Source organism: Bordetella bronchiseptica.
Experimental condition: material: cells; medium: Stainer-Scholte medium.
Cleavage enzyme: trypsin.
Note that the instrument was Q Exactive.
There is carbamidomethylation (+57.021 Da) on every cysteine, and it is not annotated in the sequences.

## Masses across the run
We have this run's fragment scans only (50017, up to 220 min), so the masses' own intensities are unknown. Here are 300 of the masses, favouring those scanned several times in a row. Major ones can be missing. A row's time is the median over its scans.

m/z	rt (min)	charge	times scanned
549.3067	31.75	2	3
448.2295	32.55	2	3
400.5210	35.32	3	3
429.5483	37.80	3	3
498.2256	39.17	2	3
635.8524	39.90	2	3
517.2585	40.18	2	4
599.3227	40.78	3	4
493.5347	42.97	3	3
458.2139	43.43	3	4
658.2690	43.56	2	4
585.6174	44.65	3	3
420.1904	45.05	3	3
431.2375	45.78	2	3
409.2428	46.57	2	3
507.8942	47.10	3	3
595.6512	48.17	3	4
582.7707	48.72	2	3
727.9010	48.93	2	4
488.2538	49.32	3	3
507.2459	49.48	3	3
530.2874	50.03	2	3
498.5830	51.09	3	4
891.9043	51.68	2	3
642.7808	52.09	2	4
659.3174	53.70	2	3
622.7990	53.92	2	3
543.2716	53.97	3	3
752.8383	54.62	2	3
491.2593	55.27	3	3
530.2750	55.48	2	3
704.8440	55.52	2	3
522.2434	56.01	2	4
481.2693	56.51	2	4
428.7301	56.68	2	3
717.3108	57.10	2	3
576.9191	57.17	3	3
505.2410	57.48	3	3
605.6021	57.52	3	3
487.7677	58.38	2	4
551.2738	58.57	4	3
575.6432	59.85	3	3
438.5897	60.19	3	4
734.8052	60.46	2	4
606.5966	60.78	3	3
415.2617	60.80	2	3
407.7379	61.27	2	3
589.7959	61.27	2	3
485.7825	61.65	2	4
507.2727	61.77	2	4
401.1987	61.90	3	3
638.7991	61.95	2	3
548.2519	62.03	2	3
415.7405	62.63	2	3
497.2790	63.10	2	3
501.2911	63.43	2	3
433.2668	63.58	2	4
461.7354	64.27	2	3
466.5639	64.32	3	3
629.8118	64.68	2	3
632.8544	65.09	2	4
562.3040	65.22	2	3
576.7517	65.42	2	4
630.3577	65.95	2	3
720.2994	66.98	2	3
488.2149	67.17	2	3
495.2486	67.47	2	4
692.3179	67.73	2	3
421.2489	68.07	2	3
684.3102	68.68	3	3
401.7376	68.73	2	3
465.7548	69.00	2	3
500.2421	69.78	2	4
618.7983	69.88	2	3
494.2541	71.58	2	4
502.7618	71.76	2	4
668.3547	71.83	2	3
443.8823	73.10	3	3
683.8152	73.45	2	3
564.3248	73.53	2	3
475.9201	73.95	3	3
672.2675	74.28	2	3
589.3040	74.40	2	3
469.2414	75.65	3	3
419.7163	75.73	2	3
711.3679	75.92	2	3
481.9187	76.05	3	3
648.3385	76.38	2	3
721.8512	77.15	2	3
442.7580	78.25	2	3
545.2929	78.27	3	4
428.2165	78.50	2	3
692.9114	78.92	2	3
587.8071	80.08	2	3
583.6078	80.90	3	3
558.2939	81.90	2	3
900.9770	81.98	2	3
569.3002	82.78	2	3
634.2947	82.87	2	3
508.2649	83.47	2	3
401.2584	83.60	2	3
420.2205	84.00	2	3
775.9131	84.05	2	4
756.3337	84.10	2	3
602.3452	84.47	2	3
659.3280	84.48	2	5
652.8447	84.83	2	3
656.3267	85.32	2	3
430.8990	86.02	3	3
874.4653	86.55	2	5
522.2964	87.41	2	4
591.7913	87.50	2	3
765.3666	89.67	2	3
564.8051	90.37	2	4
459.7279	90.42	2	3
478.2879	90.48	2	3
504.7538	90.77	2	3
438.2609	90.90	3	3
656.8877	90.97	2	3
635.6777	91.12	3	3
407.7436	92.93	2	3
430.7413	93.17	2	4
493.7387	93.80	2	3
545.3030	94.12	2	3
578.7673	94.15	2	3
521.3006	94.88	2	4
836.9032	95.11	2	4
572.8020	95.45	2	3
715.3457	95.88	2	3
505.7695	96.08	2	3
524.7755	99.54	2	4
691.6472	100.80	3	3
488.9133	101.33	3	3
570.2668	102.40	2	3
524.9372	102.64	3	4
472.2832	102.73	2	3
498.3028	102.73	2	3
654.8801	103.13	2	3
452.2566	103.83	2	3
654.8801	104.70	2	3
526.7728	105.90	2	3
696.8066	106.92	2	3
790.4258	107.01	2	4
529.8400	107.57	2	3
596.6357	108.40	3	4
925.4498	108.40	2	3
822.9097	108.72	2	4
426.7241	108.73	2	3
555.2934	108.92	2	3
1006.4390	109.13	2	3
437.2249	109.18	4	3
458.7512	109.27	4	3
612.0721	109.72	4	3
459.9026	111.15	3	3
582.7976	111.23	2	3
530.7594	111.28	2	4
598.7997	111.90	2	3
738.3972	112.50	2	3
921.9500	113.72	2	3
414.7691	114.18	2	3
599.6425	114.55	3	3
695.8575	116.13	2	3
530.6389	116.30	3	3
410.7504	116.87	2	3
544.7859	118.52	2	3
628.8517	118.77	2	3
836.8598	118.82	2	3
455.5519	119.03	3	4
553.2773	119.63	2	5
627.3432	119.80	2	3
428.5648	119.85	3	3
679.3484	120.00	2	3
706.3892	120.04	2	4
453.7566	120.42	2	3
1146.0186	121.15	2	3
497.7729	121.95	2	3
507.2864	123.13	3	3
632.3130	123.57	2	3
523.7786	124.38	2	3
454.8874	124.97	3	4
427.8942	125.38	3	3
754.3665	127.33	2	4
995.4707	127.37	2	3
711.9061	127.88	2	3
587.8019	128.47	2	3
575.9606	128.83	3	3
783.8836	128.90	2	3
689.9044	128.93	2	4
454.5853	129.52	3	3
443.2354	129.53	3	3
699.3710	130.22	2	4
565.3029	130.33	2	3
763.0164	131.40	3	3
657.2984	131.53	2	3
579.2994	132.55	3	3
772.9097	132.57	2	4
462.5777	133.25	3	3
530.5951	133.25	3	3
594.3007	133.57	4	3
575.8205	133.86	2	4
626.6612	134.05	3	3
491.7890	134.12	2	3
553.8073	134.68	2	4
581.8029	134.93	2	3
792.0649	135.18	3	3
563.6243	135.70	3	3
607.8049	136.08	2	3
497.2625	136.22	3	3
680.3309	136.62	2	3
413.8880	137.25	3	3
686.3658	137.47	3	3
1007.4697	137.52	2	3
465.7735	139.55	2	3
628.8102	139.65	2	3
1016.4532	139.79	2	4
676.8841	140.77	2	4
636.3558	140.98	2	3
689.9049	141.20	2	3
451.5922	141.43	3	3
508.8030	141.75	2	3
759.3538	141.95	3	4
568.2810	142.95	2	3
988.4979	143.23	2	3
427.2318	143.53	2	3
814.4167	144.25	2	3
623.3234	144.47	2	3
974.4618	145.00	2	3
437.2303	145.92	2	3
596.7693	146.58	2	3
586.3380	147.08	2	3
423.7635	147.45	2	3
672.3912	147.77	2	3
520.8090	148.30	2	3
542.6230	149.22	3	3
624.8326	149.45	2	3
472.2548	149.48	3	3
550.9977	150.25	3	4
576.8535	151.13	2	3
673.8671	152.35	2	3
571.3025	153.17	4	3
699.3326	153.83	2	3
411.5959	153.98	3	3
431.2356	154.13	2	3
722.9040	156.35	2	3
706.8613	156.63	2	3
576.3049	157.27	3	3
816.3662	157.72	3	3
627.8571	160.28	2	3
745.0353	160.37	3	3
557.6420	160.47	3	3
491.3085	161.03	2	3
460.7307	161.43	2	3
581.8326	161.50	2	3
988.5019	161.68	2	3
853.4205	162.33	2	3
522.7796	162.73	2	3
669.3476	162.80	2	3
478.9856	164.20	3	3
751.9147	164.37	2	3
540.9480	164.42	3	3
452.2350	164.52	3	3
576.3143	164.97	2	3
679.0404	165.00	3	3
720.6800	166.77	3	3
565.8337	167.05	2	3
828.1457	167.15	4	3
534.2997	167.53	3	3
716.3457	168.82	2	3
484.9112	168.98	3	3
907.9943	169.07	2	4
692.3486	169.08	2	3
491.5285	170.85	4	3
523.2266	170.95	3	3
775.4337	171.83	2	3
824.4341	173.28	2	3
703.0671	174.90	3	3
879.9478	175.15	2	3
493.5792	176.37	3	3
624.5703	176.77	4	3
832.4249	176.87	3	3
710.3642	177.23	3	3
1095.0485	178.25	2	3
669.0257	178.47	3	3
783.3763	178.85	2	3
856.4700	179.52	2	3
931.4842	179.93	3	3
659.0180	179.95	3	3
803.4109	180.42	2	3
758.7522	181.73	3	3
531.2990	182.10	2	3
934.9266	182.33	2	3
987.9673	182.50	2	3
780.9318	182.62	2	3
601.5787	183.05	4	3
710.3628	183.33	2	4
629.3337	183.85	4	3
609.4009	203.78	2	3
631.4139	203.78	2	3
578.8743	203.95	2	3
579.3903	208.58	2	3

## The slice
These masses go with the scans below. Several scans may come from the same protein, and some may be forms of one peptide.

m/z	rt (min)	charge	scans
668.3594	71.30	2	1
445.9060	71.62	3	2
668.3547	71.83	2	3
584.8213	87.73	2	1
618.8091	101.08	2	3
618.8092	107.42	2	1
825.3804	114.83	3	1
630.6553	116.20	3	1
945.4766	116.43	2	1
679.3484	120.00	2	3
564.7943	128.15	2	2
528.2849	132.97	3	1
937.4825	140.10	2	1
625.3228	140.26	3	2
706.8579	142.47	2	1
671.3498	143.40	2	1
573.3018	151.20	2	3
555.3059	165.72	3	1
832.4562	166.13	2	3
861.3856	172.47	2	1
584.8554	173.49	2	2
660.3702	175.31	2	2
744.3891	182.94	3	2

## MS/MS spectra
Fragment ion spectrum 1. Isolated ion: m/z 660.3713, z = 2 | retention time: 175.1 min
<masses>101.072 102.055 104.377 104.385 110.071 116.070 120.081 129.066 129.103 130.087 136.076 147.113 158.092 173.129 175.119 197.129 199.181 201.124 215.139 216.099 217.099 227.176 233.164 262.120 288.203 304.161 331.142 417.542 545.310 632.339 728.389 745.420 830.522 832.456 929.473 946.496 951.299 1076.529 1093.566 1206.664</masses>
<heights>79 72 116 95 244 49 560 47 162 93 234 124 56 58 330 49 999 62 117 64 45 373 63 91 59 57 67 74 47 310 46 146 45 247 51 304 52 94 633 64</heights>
Ions assigned:
* 175.119 = y1 +R
* 304.161 = y2 +E
* 545.310 = y4 +QL
* 632.339 = y5 +S
* 745.420 = y6 +L
* 832.456 = y7 +S
* 946.496 = y8 +N
* 1093.566 = y9 +F
* 1206.664 = y10 +I
* 227.176 = b2 +II
* 158.092 = y1-NH3
* 728.389 = y6-NH3
* 929.473 = y8-NH3
* 1076.529 = y9-NH3
* 199.181 = a2
* 173.129 = SL-CO internal
* 201.124 = SL internal
* 216.099 = SQ internal
* 262.120 = FN internal
* 101.072 = imm Q
* 102.055 = imm E
* 120.081 = imm F
Candidate: IIFNSLSQLER
Probability correct: 99%

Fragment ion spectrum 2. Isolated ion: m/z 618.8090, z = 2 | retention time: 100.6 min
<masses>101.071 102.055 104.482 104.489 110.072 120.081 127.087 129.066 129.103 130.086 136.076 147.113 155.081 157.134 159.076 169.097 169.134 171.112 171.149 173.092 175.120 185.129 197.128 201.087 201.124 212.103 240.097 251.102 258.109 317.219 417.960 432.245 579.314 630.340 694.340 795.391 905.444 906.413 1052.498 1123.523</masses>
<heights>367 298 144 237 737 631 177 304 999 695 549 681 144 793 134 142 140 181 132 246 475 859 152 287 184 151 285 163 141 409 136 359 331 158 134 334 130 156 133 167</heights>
Ions assigned:
* 175.120 = y1 +R
* 795.391 = y6
* 1052.498 = y8 +QE
* 1123.523 = y9 +A
* 185.129 = b2 +LA
* 906.413 = y7-H2O
* 157.134 = a2
* 101.071 = imm Q
* 102.055 = imm E
* 120.081 = imm F
Candidate: LAQEELFACR
Probability correct: 45%
Other candidates: another sequence or form [55%]

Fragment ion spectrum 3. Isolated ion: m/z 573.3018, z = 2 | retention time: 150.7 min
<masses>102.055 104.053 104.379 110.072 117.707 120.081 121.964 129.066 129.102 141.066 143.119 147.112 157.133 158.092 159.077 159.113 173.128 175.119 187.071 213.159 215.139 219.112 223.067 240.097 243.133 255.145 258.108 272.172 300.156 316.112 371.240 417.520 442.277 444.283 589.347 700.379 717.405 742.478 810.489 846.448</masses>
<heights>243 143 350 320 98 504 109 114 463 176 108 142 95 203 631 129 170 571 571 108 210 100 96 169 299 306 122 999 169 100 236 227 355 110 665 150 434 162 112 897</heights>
Ions assigned:
* 175.119 = y1 +R
* 272.172 = y2 +P
* 371.240 = y3 +V
* 442.277 = y4 +A
* 589.347 = y5 +F
* 717.405 = y6 +Q
* 846.448 = y7 +E
* 187.071 = b2 +DA
* 300.156 = b3 +I
* 158.092 = y1-NH3
* 255.145 = y2-NH3
* 700.379 = y6-NH3
* 159.077 = a2
* 215.139 = IE-CO internal
* 219.112 = FA internal
* 240.097 = EQ-H2O internal
* 243.133 = IE internal
* 258.108 = EQ internal
* 102.055 = imm E
* 120.081 = imm F
Candidate: DAIEQFAVPR
Probability correct: 99%

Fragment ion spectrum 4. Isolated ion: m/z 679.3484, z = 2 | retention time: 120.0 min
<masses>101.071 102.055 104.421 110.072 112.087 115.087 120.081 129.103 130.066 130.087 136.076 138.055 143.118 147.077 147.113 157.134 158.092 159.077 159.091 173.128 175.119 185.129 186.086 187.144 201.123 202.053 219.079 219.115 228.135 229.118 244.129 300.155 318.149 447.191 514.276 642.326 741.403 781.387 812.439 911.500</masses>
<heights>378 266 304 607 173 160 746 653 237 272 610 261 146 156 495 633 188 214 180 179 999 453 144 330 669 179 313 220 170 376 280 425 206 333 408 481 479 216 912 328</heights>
Ions assigned:
* 175.119 = y1 +R
* 514.276 = y5
* 642.326 = y6 +Q
* 741.403 = y7 +V
* 812.439 = y8 +A
* 911.500 = y9 +V
* 229.118 = b2 +DL
* 300.155 = b3 +A
* 447.191 = b4 +M(ox)
* 158.092 = y1-NH3
* 201.123 = a2
* 318.149 = AM(ox)V internal
* 101.071 = imm Q
* 112.087 = imm R-NH3
Candidate: DLAM(ox)VAVQGPNAR
Probability correct: 99%

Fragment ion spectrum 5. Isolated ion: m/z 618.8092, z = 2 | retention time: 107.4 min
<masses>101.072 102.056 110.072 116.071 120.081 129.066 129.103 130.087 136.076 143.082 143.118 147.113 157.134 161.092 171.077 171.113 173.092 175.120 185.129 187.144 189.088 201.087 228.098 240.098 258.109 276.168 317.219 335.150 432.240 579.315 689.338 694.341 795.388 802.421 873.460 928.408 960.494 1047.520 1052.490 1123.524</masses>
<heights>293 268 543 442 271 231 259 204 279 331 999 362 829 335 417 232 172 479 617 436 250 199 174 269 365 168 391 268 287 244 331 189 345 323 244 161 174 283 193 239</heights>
Ions assigned:
* 175.120 = y1 +R
* 432.240 = y3 +WA
* 689.338 = y5 +QE
* 802.421 = y6 +L
* 873.460 = y7 +A
* 960.494 = y8 +S
* 1047.520 = y9 +S
* 189.088 = b2 +ST
* 171.077 = b2-H2O
* 258.109 = b3-H2O
* 161.092 = a2
* 101.072 = imm Q
* 102.056 = imm E
Candidate: STSSALQEWAR via the M+1 peak
Probability correct: 90%

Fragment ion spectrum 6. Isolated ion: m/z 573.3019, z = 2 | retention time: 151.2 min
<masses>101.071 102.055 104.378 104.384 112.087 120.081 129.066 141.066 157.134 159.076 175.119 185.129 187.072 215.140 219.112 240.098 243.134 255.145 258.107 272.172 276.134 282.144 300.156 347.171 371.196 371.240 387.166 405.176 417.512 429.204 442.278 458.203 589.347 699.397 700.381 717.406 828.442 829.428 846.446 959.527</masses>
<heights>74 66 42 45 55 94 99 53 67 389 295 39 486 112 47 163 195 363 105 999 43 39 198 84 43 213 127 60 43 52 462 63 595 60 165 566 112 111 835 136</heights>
The same precursor as scan 3. Shared peaks include that scan's b3, y1, y2, y3, y4, y5, y6 and y7.
Ions assigned:
* 175.119 = y1 +R
* 272.172 = y2 +P
* 371.240 = y3 +V
* 442.278 = y4 +A
* 589.347 = y5 +F
* 717.406 = y6 +Q
* 846.446 = y7 +E
* 959.527 = y8 +I
* 187.072 = b2 +DA
* 300.156 = b3 +I
* 255.145 = y2-NH3
* 700.381 = y6-NH3
* 828.442 = y7-H2O
* 829.428 = y7-NH3
* 282.144 = b3-H2O
* 159.076 = a2
* 157.134 = AI-CO internal
* 185.129 = AI internal
* 215.140 = IE-CO internal
* 219.112 = FA internal
* 240.098 = EQ-H2O internal
* 243.134 = IE internal
* 258.107 = EQ internal
* 276.134 = QF internal
* 347.171 = QFA internal
* 371.196 = IEQ internal
* 387.166 = EQF-H2O internal
* 405.176 = EQF internal
* 101.071 = imm Q
* 102.055 = imm E
* 112.087 = imm R-NH3
* 120.081 = imm F
Candidate: DAIEQFAVPR
Probability correct: 99%

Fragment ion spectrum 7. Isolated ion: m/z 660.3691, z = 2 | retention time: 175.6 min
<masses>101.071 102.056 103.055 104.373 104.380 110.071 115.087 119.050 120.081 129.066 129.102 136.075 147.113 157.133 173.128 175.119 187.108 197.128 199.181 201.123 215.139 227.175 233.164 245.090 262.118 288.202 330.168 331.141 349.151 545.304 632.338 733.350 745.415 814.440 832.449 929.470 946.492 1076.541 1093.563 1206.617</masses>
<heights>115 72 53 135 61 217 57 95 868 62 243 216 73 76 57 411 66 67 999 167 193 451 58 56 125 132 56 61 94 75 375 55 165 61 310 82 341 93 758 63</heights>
The same precursor as scan 1. The peaks in common include that scan's b2, y1, y4, y5, y6, y7, y8 and y9.
Ions assigned:
* 175.119 = y1 +R
* 545.304 = y4 +QLE
* 632.338 = y5 +S
* 745.415 = y6 +L
* 832.449 = y7 +S
* 946.492 = y8 +N
* 1093.563 = y9 +F
* 227.175 = b2 +II
* 814.440 = y7-H2O
* 929.470 = y8-NH3
* 1076.541 = y9-NH3
* 199.181 = a2
* 173.128 = SL-CO internal
* 201.123 = SL internal
* 262.118 = FN internal
* 331.141 = FNS-H2O internal
* 349.151 = FNS internal
* 101.071 = imm Q
* 102.056 = imm E
* 120.081 = imm F
Candidate: IIFNSLSQLER
Probability correct: 99%

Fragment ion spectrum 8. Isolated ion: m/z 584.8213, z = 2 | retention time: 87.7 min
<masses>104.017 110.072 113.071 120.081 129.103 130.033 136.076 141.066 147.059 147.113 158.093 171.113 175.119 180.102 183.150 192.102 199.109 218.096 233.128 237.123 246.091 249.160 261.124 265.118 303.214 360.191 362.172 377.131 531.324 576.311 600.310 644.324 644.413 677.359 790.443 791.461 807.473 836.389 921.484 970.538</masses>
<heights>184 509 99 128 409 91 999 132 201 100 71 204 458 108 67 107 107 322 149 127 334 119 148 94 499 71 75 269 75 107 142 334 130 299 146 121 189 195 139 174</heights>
Ions assigned:
* 175.119 = y1 +R
* 303.214 = y2 +K
* 531.324 = y4 +ID
* 644.413 = y5 +L
* 807.473 = y6 +Y
* 970.538 = y7 +Y
* 199.109 = b2 +TP
* 362.172 = b3 +Y
* 158.093 = y1-NH3
* 790.443 = y6-NH3
* 171.113 = a2
* 576.311 = precursor-NH3^2
* 136.076 = imm Y
Candidate: TPYYLIDKR
Probability correct: 99%

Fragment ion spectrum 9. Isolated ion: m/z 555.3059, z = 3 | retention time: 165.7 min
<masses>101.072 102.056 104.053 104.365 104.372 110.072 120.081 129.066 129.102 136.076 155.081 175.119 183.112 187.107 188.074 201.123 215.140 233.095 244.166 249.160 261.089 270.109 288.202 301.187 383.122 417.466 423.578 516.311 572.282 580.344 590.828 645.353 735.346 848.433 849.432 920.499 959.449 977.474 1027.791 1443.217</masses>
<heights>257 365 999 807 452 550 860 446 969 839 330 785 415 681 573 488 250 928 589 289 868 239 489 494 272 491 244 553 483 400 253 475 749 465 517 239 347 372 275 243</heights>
Ions assigned:
* 175.119 = y1 +R
* 288.202 = y2 +I
* 516.311 = y4 +VE
* 645.353 = y5 +E
* 580.344 = b6
* 849.432 = b9 +PGD
* 101.072 = imm Q
* 102.056 = imm E
Candidate: VPVGVQPGDAVEVEIR
Probability correct: 90%

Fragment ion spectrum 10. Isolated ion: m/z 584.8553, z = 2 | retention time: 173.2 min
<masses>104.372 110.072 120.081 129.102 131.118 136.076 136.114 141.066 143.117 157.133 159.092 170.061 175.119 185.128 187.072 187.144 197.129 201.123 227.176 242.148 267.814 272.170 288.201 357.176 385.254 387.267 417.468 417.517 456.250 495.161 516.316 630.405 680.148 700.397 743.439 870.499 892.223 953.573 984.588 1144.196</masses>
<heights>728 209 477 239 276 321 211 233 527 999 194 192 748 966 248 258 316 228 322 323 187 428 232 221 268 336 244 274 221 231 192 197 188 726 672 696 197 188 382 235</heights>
Ions assigned:
* 175.119 = y1 +R
* 288.201 = y2 +I
* 387.267 = y3 +V
* 516.316 = y4 +E
* 743.439 = y6 +NL
* 984.588 = y8 +LQ
* 185.128 = b2 +AL
* 157.133 = a2
* 357.176 = NLE internal
Candidate: ALLQNLEVIR
Probability correct: 99%

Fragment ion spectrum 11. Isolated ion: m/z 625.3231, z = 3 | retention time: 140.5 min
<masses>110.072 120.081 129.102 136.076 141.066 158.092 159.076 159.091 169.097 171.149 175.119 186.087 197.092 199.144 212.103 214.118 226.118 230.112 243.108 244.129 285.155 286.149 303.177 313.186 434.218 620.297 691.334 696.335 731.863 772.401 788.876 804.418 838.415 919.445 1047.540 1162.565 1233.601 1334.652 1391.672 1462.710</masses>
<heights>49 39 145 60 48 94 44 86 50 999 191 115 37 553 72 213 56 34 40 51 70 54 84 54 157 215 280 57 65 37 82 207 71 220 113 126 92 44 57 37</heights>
Ions assigned:
* 175.119 = y1 +R
* 303.177 = y2 +Q
* 434.218 = y3 +M
* 620.297 = y4 +W
* 691.334 = y5 +A
* 804.418 = y6 +I
* 919.445 = y7 +D
* 1047.540 = y8 +K
* 1162.565 = y9 +D
* 1233.601 = y10 +A
* 1334.652 = y11 +T
* 1391.672 = y12 +G
* 696.335 = y12^2
* 1462.710 = y13 +A
* 731.863 = y13^2
* 788.876 = y14^2 +N
* 838.415 = y15^2 +V
* 199.144 = b2 +VV
* 158.092 = y1-NH3
* 286.149 = y2-NH3
* 171.149 = a2
* 141.066 = GT-H2O internal
* 159.076 = GT internal
* 186.087 = NA internal
* 212.103 = AGT-H2O internal
* 214.118 = VN internal
* 230.112 = AGT internal
* 243.108 = NAG internal
* 244.129 = DK internal
* 285.155 = VNA internal
* 313.186 = VVN internal
* 159.091 = imm W
Candidate: VVVNAGTADKDIAWMQR
Probability correct: 99%

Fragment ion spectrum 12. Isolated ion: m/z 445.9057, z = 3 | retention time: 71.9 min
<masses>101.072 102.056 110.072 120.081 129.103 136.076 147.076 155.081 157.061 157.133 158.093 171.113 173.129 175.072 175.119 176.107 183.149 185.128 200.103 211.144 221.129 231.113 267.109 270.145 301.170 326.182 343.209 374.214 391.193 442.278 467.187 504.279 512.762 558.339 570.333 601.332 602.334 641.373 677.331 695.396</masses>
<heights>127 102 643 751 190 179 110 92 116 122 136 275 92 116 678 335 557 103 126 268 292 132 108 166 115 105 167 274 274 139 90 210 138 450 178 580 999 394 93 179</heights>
Ions assigned:
* 175.119 = y1 +R
* 374.214 = y4 +AGA
* 558.339 = y6 +LA
* 695.396 = y7 +H
* 512.762 = y10^2 +AEE
* 158.093 = y1-NH3
* 171.113 = a2
* 200.103 = AAG internal
* 467.187 = AEEH internal
* 677.331 = PLAEEH internal
* 102.056 = imm E
* 110.072 = imm H
Candidate: TPLAEEHLAAGAR
Probability correct: 90%

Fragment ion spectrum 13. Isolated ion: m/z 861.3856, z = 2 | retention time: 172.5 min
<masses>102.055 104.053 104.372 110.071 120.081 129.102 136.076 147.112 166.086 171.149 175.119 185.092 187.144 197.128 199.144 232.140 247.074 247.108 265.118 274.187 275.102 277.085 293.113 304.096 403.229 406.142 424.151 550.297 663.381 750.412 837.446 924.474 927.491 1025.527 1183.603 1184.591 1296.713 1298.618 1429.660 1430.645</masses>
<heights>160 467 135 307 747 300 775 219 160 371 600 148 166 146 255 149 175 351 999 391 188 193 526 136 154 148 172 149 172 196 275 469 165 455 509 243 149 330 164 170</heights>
Ions assigned:
* 175.119 = y1 +R
* 274.187 = y2 +V
* 403.229 = y3 +E
* 550.297 = y4 +F
* 663.381 = y5 +L
* 750.412 = y6 +S
* 837.446 = y7 +S
* 924.474 = y8 +S
* 1025.527 = y9 +T
* 1183.603 = y11 +GT
* 1298.618 = y12 +D
* 1429.660 = y13 +M
* 293.113 = b2 +EY
* 424.151 = b3 +M
* 275.102 = b2-H2O
* 406.142 = b3-H2O
* 102.055 = a1
* 265.118 = a2
* 247.074 = MD internal
* 304.096 = MDG internal
* 104.053 = imm M
* 120.081 = imm F
* 136.076 = imm Y
Candidate: EYMDGTTSSSLFEVR
Probability correct: 99%

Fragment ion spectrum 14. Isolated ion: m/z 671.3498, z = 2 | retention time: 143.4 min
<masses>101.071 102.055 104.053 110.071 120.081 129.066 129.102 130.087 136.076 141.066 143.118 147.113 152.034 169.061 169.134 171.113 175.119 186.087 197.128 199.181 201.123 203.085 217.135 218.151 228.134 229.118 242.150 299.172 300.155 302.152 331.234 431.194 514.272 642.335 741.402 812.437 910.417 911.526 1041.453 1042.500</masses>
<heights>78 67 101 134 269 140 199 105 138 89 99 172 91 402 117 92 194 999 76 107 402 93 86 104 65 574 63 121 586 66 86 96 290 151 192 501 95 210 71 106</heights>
Compared with scan 4, the neutral mass is about 16.00 Da lighter. Recurring here: scan 4's b2, b3, y1, y5, y6, y7 and y8. Shifted by that mass: that scan's b4 to 431.194.
Ions assigned:
* 175.119 = y1 +R
* 514.272 = y5
* 642.335 = y6 +Q
* 741.402 = y7 +V
* 812.437 = y8 +A
* 229.118 = b2 +DL
* 300.155 = b3 +A
* 431.194 = b4 +M
* 201.123 = a2
* 143.118 = VA-CO internal
* 171.113 = VA internal
* 203.085 = AM internal
* 228.134 = VQ internal
* 302.152 = AMV internal
* 101.071 = imm Q
* 104.053 = imm M
Candidate: DLAMVAVQGPNAR
Probability correct: 99%
Probably co-isolated: GQIMSDDDFLAK (2+, m/z 670.31): y1 147.113, b2 186.087, y2 218.151, b3 299.172, y3 331.234, y8 910.417, y9 1041.453

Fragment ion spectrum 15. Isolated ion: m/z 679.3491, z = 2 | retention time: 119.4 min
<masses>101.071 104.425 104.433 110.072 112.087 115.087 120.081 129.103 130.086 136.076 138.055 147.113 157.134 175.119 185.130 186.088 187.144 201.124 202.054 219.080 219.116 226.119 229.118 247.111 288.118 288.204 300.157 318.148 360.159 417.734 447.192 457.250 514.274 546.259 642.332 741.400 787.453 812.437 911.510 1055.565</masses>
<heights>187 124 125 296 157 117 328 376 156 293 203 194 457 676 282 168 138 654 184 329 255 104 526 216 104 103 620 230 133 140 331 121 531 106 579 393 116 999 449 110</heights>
The same precursor as scan 4. The peaks in common include scan 4's b3, b4, y1, y5, y6, y7, y8 and y9.
Ions assigned:
* 175.119 = y1 +R
* 457.250 = y4 +PNA
* 514.274 = y5 +G
* 642.332 = y6 +Q
* 741.400 = y7 +V
* 812.437 = y8 +A
* 911.510 = y9 +V
* 229.118 = b2 +DL
* 300.157 = b3 +A
* 447.192 = b4 +M(ox)
* 546.259 = b5 +V
* 201.124 = a2
* 157.134 = LA-CO internal
* 185.130 = LA internal
* 186.088 = QG internal
* 219.080 = AM(ox) internal
* 219.116 = M(ox)V-CO internal
* 247.111 = M(ox)V internal
* 318.148 = AM(ox)V internal
* 101.071 = imm Q
* 112.087 = imm R-NH3
Candidate: DLAM(ox)VAVQGPNAR
Probability correct: 99%

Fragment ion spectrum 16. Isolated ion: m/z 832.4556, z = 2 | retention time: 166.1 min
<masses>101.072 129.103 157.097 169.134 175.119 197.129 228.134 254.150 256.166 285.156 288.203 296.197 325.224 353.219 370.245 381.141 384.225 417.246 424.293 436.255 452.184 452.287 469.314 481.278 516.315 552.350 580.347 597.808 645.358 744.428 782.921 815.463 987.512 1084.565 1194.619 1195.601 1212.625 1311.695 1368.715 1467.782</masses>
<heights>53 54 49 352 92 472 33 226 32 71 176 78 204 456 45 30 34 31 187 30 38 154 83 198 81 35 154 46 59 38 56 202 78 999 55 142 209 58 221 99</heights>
Same neutral mass as scan 9, in a different charge state and at about the same time. The peaks in common include scan 9's b6, y1, y2, y4 and y5.
Ions assigned:
* 175.119 = y1 +R
* 288.203 = y2 +I
* 417.246 = y3 +E
* 516.315 = y4 +V
* 645.358 = y5 +E
* 744.428 = y6 +V
* 815.463 = y7 +A
* 987.512 = y9 +GD
* 1084.565 = y10 +P
* 1212.625 = y11 +Q
* 1311.695 = y12 +V
* 1368.715 = y13 +G
* 1467.782 = y14 +V
* 782.921 = y15^2 +P
* 197.129 = b2 +VP
* 296.197 = b3 +V
* 353.219 = b4 +G
* 452.287 = b5 +V
* 580.347 = b6 +Q
* 1194.619 = y11-H2O
* 1195.601 = y11-NH3
* 597.808 = y11-H2O^2
* 169.134 = a2
* 325.224 = a4
* 424.293 = a5
* 552.350 = a6
* 129.103 = VG-CO internal
* 157.097 = VG internal
* 228.134 = VQ internal
* 254.150 = PVG internal
* 256.166 = VGV internal
* 285.156 = GVQ internal
* 384.225 = VGVQ internal
* 481.278 = PVGVQ internal
* 101.072 = imm Q
Candidate: VPVGVQPGDAVEVEIR
Probability correct: 99%

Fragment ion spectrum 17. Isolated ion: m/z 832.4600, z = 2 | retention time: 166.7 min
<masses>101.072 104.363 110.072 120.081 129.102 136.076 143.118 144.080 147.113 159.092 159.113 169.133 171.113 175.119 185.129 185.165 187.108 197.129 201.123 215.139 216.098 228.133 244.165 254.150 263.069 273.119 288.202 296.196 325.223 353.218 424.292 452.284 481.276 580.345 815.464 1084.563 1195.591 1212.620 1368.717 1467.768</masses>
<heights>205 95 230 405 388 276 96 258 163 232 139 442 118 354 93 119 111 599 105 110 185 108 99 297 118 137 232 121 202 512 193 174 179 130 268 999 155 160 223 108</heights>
Same precursor as scan 16. The peaks in common include scan 16's b6, y1, y2, y7, y10, y11, y13 and y14.
Ions assigned:
* 175.119 = y1 +R
* 288.202 = y2 +I
* 815.464 = y7
* 1084.563 = y10 +PGD
* 1212.620 = y11 +Q
* 1368.717 = y13 +GV
* 1467.768 = y14 +V
* 197.129 = b2 +VP
* 296.196 = b3 +V
* 353.218 = b4 +G
* 452.284 = b5 +V
* 580.345 = b6 +Q
* 1195.591 = y11-NH3
* 169.133 = a2
* 325.223 = a4
* 424.292 = a5
* 143.118 = AV-CO internal
* 171.113 = AV internal
* 228.133 = VQ internal
* 254.150 = PVG internal
* 481.276 = PVGVQ internal
* 101.072 = imm Q
Candidate: VPVGVQPGDAVEVEIR
Probability correct: 90%

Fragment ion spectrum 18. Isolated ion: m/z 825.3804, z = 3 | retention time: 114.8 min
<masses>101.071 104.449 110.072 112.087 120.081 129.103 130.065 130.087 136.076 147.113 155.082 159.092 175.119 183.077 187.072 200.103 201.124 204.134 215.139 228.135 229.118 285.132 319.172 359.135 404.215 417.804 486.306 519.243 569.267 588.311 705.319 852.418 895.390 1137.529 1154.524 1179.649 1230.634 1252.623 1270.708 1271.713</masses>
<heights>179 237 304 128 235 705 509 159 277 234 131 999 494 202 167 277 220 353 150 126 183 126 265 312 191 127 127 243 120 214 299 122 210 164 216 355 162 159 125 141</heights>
Ions assigned: none
Candidate: not identified

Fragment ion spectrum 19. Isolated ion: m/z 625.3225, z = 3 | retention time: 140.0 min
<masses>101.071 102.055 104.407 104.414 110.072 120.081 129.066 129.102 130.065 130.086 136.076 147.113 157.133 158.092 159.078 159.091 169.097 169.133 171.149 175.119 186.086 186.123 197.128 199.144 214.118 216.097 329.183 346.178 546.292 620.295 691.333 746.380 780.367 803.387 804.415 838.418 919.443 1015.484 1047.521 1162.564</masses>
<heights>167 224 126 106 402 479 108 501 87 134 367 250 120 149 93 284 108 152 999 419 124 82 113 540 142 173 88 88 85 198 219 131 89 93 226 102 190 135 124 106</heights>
Same precursor as scan 11. Recurring here: that scan's b2, y1, y4, y5, y6, y7, y9 and y15^2.
Ions assigned:
* 175.119 = y1 +R
* 620.295 = y4 +WMQ
* 691.333 = y5 +A
* 804.415 = y6 +I
* 919.443 = y7 +D
* 1162.564 = y9 +DK
* 838.418 = y15^2
* 199.144 = b2 +VV
* 158.092 = y1-NH3
* 780.367 = y14-NH3^2
* 171.149 = a2
* 129.066 = AG internal
* 159.078 = GT internal
* 186.086 = NA internal
* 186.123 = VN-CO internal
* 214.118 = VN internal
* 101.071 = imm Q
* 159.091 = imm W
Candidate: VVVNAGTADKDIAWMQR
Probability correct: 99%

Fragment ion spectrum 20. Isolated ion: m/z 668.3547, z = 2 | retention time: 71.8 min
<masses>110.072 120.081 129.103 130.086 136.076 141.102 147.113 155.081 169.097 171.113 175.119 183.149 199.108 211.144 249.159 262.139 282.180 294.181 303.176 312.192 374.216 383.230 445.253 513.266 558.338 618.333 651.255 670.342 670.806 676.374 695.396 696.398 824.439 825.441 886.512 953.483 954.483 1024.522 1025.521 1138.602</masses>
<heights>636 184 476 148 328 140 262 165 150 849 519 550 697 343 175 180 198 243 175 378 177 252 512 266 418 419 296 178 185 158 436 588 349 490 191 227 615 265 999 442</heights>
Same neutral mass as scan 12, in a different charge state and at about the same time. Shared peaks include scan 12's y1, y4, y6 and y7.
Ions assigned:
* 175.119 = y1 +R
* 303.176 = y3 +GA
* 374.216 = y4 +A
* 445.253 = y5 +A
* 558.338 = y6 +L
* 695.396 = y7 +H
* 824.439 = y8 +E
* 953.483 = y9 +E
* 1024.522 = y10 +A
* 199.108 = b2 +TP
* 312.192 = b3 +L
* 383.230 = b4 +A
* 294.181 = b3-H2O
* 171.113 = a2
* 183.149 = PL-CO internal
* 211.144 = PL internal
* 282.180 = PLA internal
* 110.072 = imm H
Candidate: TPLAEEHLAAGAR
Probability correct: 99%

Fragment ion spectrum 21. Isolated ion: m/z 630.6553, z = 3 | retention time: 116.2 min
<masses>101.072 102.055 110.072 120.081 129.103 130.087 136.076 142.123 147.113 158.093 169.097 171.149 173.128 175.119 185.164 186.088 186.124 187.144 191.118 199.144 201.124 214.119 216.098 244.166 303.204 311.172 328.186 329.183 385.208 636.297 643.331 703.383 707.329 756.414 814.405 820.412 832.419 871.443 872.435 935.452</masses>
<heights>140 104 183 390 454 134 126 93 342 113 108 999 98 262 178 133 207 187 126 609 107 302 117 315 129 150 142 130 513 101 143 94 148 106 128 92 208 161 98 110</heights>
Compared with scan 11, this peptide measures about 16.00 Da heavier. Shared peaks include scan 11's b2 and y1. Shifted by that mass: that scan's y4 to 636.297, y5 to 707.329, y6 to 820.412, y7 to 935.452.
Ions assigned:
* 175.119 = y1 +R
* 636.297 = y4 +WM(ox)Q
* 707.329 = y5 +A
* 820.412 = y6 +I
* 935.452 = y7 +D
* 199.144 = b2 +VV
* 158.093 = y1-NH3
* 643.331 = y5-CH4SO
* 756.414 = y6-CH4SO
* 871.443 = y7-CH4SO
* 171.149 = a2
* 101.072 = imm Q
Candidate: VVVNAGTADKDIAWM(ox)QR
Probability correct: 90%

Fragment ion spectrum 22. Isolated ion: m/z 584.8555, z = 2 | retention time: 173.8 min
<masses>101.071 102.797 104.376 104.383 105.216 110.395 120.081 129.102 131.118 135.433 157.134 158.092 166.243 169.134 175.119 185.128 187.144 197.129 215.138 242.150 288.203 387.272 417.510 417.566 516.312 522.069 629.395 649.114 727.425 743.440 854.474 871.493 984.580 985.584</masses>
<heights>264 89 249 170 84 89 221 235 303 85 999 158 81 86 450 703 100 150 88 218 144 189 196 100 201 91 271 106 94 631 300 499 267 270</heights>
Same precursor as scan 10. Recurring here: scan 10's b2, y1, y2, y3, y4, y6 and y8.
Ions assigned:
* 175.119 = y1 +R
* 288.203 = y2 +I
* 387.272 = y3 +V
* 516.312 = y4 +E
* 629.395 = y5 +L
* 743.440 = y6 +N
* 871.493 = y7 +Q
* 984.580 = y8 +L
* 185.128 = b2 +AL
* 158.092 = y1-NH3
* 854.474 = y7-NH3
* 157.134 = a2
* 242.150 = LQ internal
* 101.071 = imm Q
* 985.584 = y8 isotope
Candidate: ALLQNLEVIR
Probability correct: 99%

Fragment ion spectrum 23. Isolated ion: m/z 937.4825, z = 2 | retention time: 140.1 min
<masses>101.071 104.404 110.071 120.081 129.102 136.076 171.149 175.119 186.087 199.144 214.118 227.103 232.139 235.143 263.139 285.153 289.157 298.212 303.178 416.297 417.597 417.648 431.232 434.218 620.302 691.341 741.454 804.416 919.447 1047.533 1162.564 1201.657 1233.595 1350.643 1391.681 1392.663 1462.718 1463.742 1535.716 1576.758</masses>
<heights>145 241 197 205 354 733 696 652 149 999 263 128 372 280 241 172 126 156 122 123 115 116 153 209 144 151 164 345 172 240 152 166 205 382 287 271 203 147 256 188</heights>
The same neutral mass as scan 11, in a different charge state and at about the same time. Recurring here: scan 11's y5, y6, y7, y8, y9, y10, y12 and y13.
Ions assigned:
* 175.119 = y1 +R
* 303.178 = y2 +Q
* 434.218 = y3 +M
* 620.302 = y4 +W
* 691.341 = y5 +A
* 804.416 = y6 +I
* 919.447 = y7 +D
* 1047.533 = y8 +K
* 1162.564 = y9 +D
* 1233.595 = y10 +A
* 1391.681 = y12 +GT
* 1462.718 = y13 +A
* 1576.758 = y14 +N
* 199.144 = b2 +VV
* 298.212 = b3 +V
* 171.149 = a2
* 186.087 = NA internal
* 214.118 = VN internal
* 285.153 = VNA internal
* 101.071 = imm Q
Candidate: VVVNAGTADKDIAWMQR
Probability correct: 99%

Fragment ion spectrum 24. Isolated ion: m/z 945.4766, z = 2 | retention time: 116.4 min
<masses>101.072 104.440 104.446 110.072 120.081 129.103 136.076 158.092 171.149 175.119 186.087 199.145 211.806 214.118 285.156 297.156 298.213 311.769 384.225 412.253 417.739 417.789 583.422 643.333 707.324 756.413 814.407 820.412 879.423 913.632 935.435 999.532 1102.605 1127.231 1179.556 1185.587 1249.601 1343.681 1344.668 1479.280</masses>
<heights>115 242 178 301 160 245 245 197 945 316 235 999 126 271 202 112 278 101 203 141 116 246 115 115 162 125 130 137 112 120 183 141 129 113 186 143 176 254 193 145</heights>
Same neutral mass as scan 21, in a different charge state and at about the same time. Recurring here: scan 21's b2, y1, y5, y6 and y7.
Ions assigned:
* 175.119 = y1 +R
* 707.324 = y5
* 820.412 = y6 +I
* 935.435 = y7 +D
* 1249.601 = y10 +ADK
* 199.145 = b2 +VV
* 298.213 = b3 +V
* 412.253 = b4 +N
* 158.092 = y1-NH3
* 643.333 = y5-CH4SO
* 756.413 = y6-CH4SO
* 999.532 = y8-CH4SO
* 171.149 = a2
* 186.087 = NA internal
* 214.118 = VN internal
* 285.156 = VNA internal
* 384.225 = VVNA internal
* 101.072 = imm Q
Candidate: VVVNAGTADKDIAWM(ox)QR
Probability correct: 99%

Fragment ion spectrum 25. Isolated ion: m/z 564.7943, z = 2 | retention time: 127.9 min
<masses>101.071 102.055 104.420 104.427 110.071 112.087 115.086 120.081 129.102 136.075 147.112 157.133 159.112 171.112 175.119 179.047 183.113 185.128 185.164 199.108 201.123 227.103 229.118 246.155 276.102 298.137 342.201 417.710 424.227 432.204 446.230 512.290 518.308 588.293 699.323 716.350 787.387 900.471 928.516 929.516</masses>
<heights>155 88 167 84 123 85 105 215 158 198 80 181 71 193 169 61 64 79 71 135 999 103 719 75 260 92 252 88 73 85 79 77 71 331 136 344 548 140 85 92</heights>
Ions assigned:
* 179.047 = y1 +C
* 276.102 = y2 +P
* 432.204 = y3 +R
* 588.293 = y5 +GV
* 716.350 = y6 +Q
* 787.387 = y7 +A
* 900.471 = y8 +L
* 229.118 = b2 +DL
* 342.201 = b3 +L
* 699.323 = y6-NH3
* 201.123 = a2
* 157.133 = LA-CO internal
* 185.128 = LA internal
* 101.071 = imm Q
* 112.087 = imm R-NH3
Candidate: DLLAQGVRPC
Probability correct: 99%

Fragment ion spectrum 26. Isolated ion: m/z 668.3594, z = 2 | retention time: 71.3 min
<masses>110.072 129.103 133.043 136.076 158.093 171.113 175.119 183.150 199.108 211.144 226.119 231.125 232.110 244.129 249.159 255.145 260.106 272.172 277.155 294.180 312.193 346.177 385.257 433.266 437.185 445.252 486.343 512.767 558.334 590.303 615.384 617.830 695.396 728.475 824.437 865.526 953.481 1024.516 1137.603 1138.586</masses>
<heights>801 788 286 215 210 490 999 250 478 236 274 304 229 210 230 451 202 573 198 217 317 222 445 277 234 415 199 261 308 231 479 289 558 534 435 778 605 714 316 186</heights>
Same neutral mass as scan 12, in a different charge state. Shared peaks include that scan's y1, y6, y7 and y10^2.
Ions assigned:
* 175.119 = y1 +R
* 445.252 = y5
* 558.334 = y6 +L
* 695.396 = y7 +H
* 824.437 = y8 +E
* 953.481 = y9 +E
* 1024.516 = y10 +A
* 512.767 = y10^2
* 1137.603 = y11 +L
* 617.830 = y12^2 +P
* 199.108 = b2 +TP
* 312.193 = b3 +L
* 158.093 = y1-NH3
* 294.180 = b3-H2O
* 171.113 = a2
* 183.150 = PL-CO internal
* 211.144 = PL internal
* 110.072 = imm H
Candidate: TPLAEEHLAAGAR
Probability correct: 90%

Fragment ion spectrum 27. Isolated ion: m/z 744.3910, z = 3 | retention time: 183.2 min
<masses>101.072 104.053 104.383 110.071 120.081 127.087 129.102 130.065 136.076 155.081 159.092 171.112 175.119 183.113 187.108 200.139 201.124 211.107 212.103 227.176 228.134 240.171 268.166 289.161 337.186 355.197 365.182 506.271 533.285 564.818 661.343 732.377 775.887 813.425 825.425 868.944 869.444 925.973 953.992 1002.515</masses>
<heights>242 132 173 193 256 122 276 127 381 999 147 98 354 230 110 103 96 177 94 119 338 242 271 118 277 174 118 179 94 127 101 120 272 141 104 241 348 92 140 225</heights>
Ions assigned:
* 175.119 = y1 +R
* 506.271 = y4 +PFS
* 564.818 = y10^2
* 732.377 = y13^2 +GYD
* 775.887 = y14^2 +S
* 825.425 = y15^2 +V
* 868.944 = y16^2 +S
* 953.992 = y18^2 +GI
* 1002.515 = y19^2 +P
* 228.134 = b2 +LN
* 211.107 = b2-NH3
* 365.182 = b4-NH3
* 200.139 = a2
* 127.087 = PG-CO internal
* 155.081 = PG internal
* 171.112 = GI internal
* 183.113 = IS-H2O internal
* 187.108 = SV internal
* 201.124 = IS internal
* 212.103 = NP internal
* 268.166 = PGI internal
* 355.197 = PGIS internal
* 120.081 = imm F
* 136.076 = imm Y
* 869.444 = y16^2 isotope
Candidate: LNPGISVSGYDLANPARPFSR
Probability correct: 90%

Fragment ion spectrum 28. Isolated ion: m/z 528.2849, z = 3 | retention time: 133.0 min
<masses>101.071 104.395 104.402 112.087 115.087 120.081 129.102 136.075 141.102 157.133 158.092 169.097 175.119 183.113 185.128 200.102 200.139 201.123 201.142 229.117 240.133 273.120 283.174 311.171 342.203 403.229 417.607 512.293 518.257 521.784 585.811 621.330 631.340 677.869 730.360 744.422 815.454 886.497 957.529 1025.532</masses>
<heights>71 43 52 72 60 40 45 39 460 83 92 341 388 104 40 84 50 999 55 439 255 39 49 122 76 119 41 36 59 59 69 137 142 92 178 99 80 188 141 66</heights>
Compared with scan 25, this peptide measures about 454.26 Da heavier. Shared peaks include that scan's b2 and b3. Shifted by that mass: that scan's y2 to 730.360 (y7 here).
Ions assigned:
* 175.119 = y1 +R
* 730.360 = y7
* 521.784 = y10^2 +GVR
* 585.811 = y11^2 +Q
* 621.330 = y12^2 +A
* 677.869 = y13^2 +L
* 229.117 = b2 +DL
* 342.203 = b3 +L
* 158.092 = y1-NH3
* 1025.532 = y10-NH3
* 201.123 = a2
* 157.133 = LA-CO internal
* 185.128 = LA internal
* 200.102 = AQ internal
* 101.071 = imm Q
* 112.087 = imm R-NH3
Candidate: DLLAQGVRPCGLGAR
Probability correct: 90%

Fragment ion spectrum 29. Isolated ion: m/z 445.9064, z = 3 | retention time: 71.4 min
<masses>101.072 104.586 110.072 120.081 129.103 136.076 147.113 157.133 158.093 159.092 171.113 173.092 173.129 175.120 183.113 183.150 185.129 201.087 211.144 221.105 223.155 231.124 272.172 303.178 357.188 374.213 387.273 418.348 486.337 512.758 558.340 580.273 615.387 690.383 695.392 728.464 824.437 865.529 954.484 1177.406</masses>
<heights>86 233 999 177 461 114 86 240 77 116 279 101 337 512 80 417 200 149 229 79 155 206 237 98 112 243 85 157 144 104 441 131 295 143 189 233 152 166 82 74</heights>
Same precursor as scan 12. Recurring here: that scan's y1, y4, y6, y7 and y10^2.
Ions assigned:
* 175.120 = y1 +R
* 303.178 = y3 +GA
* 374.213 = y4 +A
* 558.340 = y6 +LA
* 695.392 = y7 +H
* 824.437 = y8 +E
* 512.758 = y10^2 +AE
* 158.093 = y1-NH3
* 357.188 = y4-NH3
* 171.113 = a2
* 110.072 = imm H
Candidate: TPLAEEHLAAGAR
Probability correct: 99%
Probably co-isolated: INDKHIEVIVR (3+, m/z 445.93): y3 387.273, y4 486.337, y6 728.464, y7 865.529

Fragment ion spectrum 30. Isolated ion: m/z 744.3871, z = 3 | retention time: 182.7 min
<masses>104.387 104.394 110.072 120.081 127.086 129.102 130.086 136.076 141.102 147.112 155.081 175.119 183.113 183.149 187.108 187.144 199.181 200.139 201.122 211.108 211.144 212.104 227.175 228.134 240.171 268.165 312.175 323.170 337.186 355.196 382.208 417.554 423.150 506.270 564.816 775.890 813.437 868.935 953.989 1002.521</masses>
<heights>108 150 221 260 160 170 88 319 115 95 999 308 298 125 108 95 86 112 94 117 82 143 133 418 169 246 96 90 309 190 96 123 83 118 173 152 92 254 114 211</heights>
The same precursor as scan 27. Shared peaks include that scan's b2, y1, y4, y10^2, y14^2, y16^2, y18^2 and y19^2.
Ions assigned:
* 175.119 = y1 +R
* 506.270 = y4 +PFS
* 564.816 = y10^2
* 775.890 = y14^2
* 868.935 = y16^2 +SV
* 953.989 = y18^2 +GI
* 1002.521 = y19^2 +P
* 228.134 = b2 +LN
* 382.208 = b4 +PG
* 813.437 = y7-NH3
* 211.108 = b2-NH3
* 200.139 = a2
* 268.165 = PGI internal
* 355.196 = PGIS internal
* 423.150 = SGYD internal
* 120.081 = imm F
* 136.076 = imm Y
Candidate: LNPGISVSGYDLANPARPFSR
Probability correct: 90%

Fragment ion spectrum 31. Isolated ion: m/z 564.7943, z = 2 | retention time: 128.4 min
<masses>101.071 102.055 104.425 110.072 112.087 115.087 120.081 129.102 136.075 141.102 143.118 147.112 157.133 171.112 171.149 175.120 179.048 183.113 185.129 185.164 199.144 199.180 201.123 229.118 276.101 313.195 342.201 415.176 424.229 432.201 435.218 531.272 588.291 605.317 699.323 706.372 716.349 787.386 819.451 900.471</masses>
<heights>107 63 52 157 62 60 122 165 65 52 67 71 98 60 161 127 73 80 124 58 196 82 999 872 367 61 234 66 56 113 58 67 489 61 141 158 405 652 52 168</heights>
The same precursor as scan 25. Shared peaks include that scan's b3, y1, y2, y3, y5, y6, y7 and y8.
Ions assigned:
* 179.048 = y1 +C
* 276.101 = y2 +P
* 432.201 = y3 +R
* 531.272 = y4 +V
* 588.291 = y5 +G
* 716.349 = y6 +Q
* 787.386 = y7 +A
* 900.471 = y8 +L
* 229.118 = b2 +DL
* 342.201 = b3 +L
* 415.176 = y3-NH3
* 699.323 = y6-NH3
* 201.123 = a2
* 157.133 = LA-CO internal
* 185.129 = LA internal
* 101.071 = imm Q
* 112.087 = imm R-NH3
Candidate: DLLAQGVRPC
Probability correct: 99%

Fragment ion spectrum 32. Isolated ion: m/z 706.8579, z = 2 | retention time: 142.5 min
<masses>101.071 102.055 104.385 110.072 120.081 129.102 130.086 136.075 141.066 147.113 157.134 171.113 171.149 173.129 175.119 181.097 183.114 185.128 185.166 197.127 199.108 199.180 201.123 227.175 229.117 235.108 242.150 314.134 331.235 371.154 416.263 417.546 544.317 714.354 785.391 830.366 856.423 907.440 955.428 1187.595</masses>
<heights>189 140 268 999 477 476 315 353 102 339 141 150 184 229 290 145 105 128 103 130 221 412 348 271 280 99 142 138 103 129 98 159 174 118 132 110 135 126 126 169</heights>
Ions assigned:
* 147.113 = y1 +K
* 714.354 = y6
* 785.391 = y7 +A
* 856.423 = y8 +A
* 201.123 = b2 +IS
* 129.102 = y1-H2O
* 130.086 = y1-NH3
* 183.114 = b2-H2O
* 173.129 = a2
* 101.071 = imm Q
* 136.075 = imm Y
Candidate: ISIQDAAGYTM(ox)VK
Probability correct: 90%

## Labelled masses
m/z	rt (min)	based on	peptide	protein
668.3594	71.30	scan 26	TPLAEEHLAAGAR	gcvT
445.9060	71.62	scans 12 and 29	TPLAEEHLAAGAR	gcvT
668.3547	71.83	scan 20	TPLAEEHLAAGAR	gcvT
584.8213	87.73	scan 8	TPYYLIDKR	nspC
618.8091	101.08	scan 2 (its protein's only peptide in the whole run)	LAQEELFACR (only a guess)	ATPase, AAA family (A0ABR4RDV1), if the peptide is right (rests on one peptide)
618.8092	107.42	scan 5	STSSALQEWAR via the M+1 peak	-
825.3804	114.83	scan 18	unassigned	-
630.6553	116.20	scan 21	VVVNAGTADKDIAWM(ox)QR	gcvT
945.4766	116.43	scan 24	VVVNAGTADKDIAWM(ox)QR	gcvT
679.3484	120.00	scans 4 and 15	DLAM(ox)VAVQGPNAR	gcvT
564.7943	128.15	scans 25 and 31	DLLAQGVRPC	gcvT
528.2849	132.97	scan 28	DLLAQGVRPCGLGAR	gcvT
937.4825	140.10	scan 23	VVVNAGTADKDIAWMQR	gcvT
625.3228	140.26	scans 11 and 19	VVVNAGTADKDIAWMQR	gcvT
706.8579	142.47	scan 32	ISIQDAAGYTM(ox)VK	nspC
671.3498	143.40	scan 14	DLAMVAVQGPNAR	gcvT
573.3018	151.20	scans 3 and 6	DAIEQFAVPR	gcvT
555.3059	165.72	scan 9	VPVGVQPGDAVEVEIR	gcvT
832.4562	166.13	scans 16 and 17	VPVGVQPGDAVEVEIR	gcvT
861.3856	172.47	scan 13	EYMDGTTSSSLFEVR	nspC
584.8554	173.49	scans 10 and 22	ALLQNLEVIR	nspC
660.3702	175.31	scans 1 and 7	IIFNSLSQLER	nspC
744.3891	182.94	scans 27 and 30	LNPGISVSGYDLANPARPFSR	nspC

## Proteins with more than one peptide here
- Scans 1, 7, 8, 10, 13, 22, 27, 30 and 32: 6 peptides of Carboxynorspermidine/carboxyspermidine decarboxylase (nspC, A0ABR4RBK0). These scans cover residues 4-22, 50-64, 96-106, 120-140 and 316-328 of its 365 residues.
- Scans 3, 4, 6, 9, 11, 12, 14, 15, 16, 17, 19, 20, 21, 23, 24, 25, 26, 28, 29 and 31: 7 peptides of Aminomethyltransferase (gcvT, Q7WP31). These scans cover residues 8-20, 114-130, 146-158, 215-229, 273-282 and 328-343 of its 366 residues.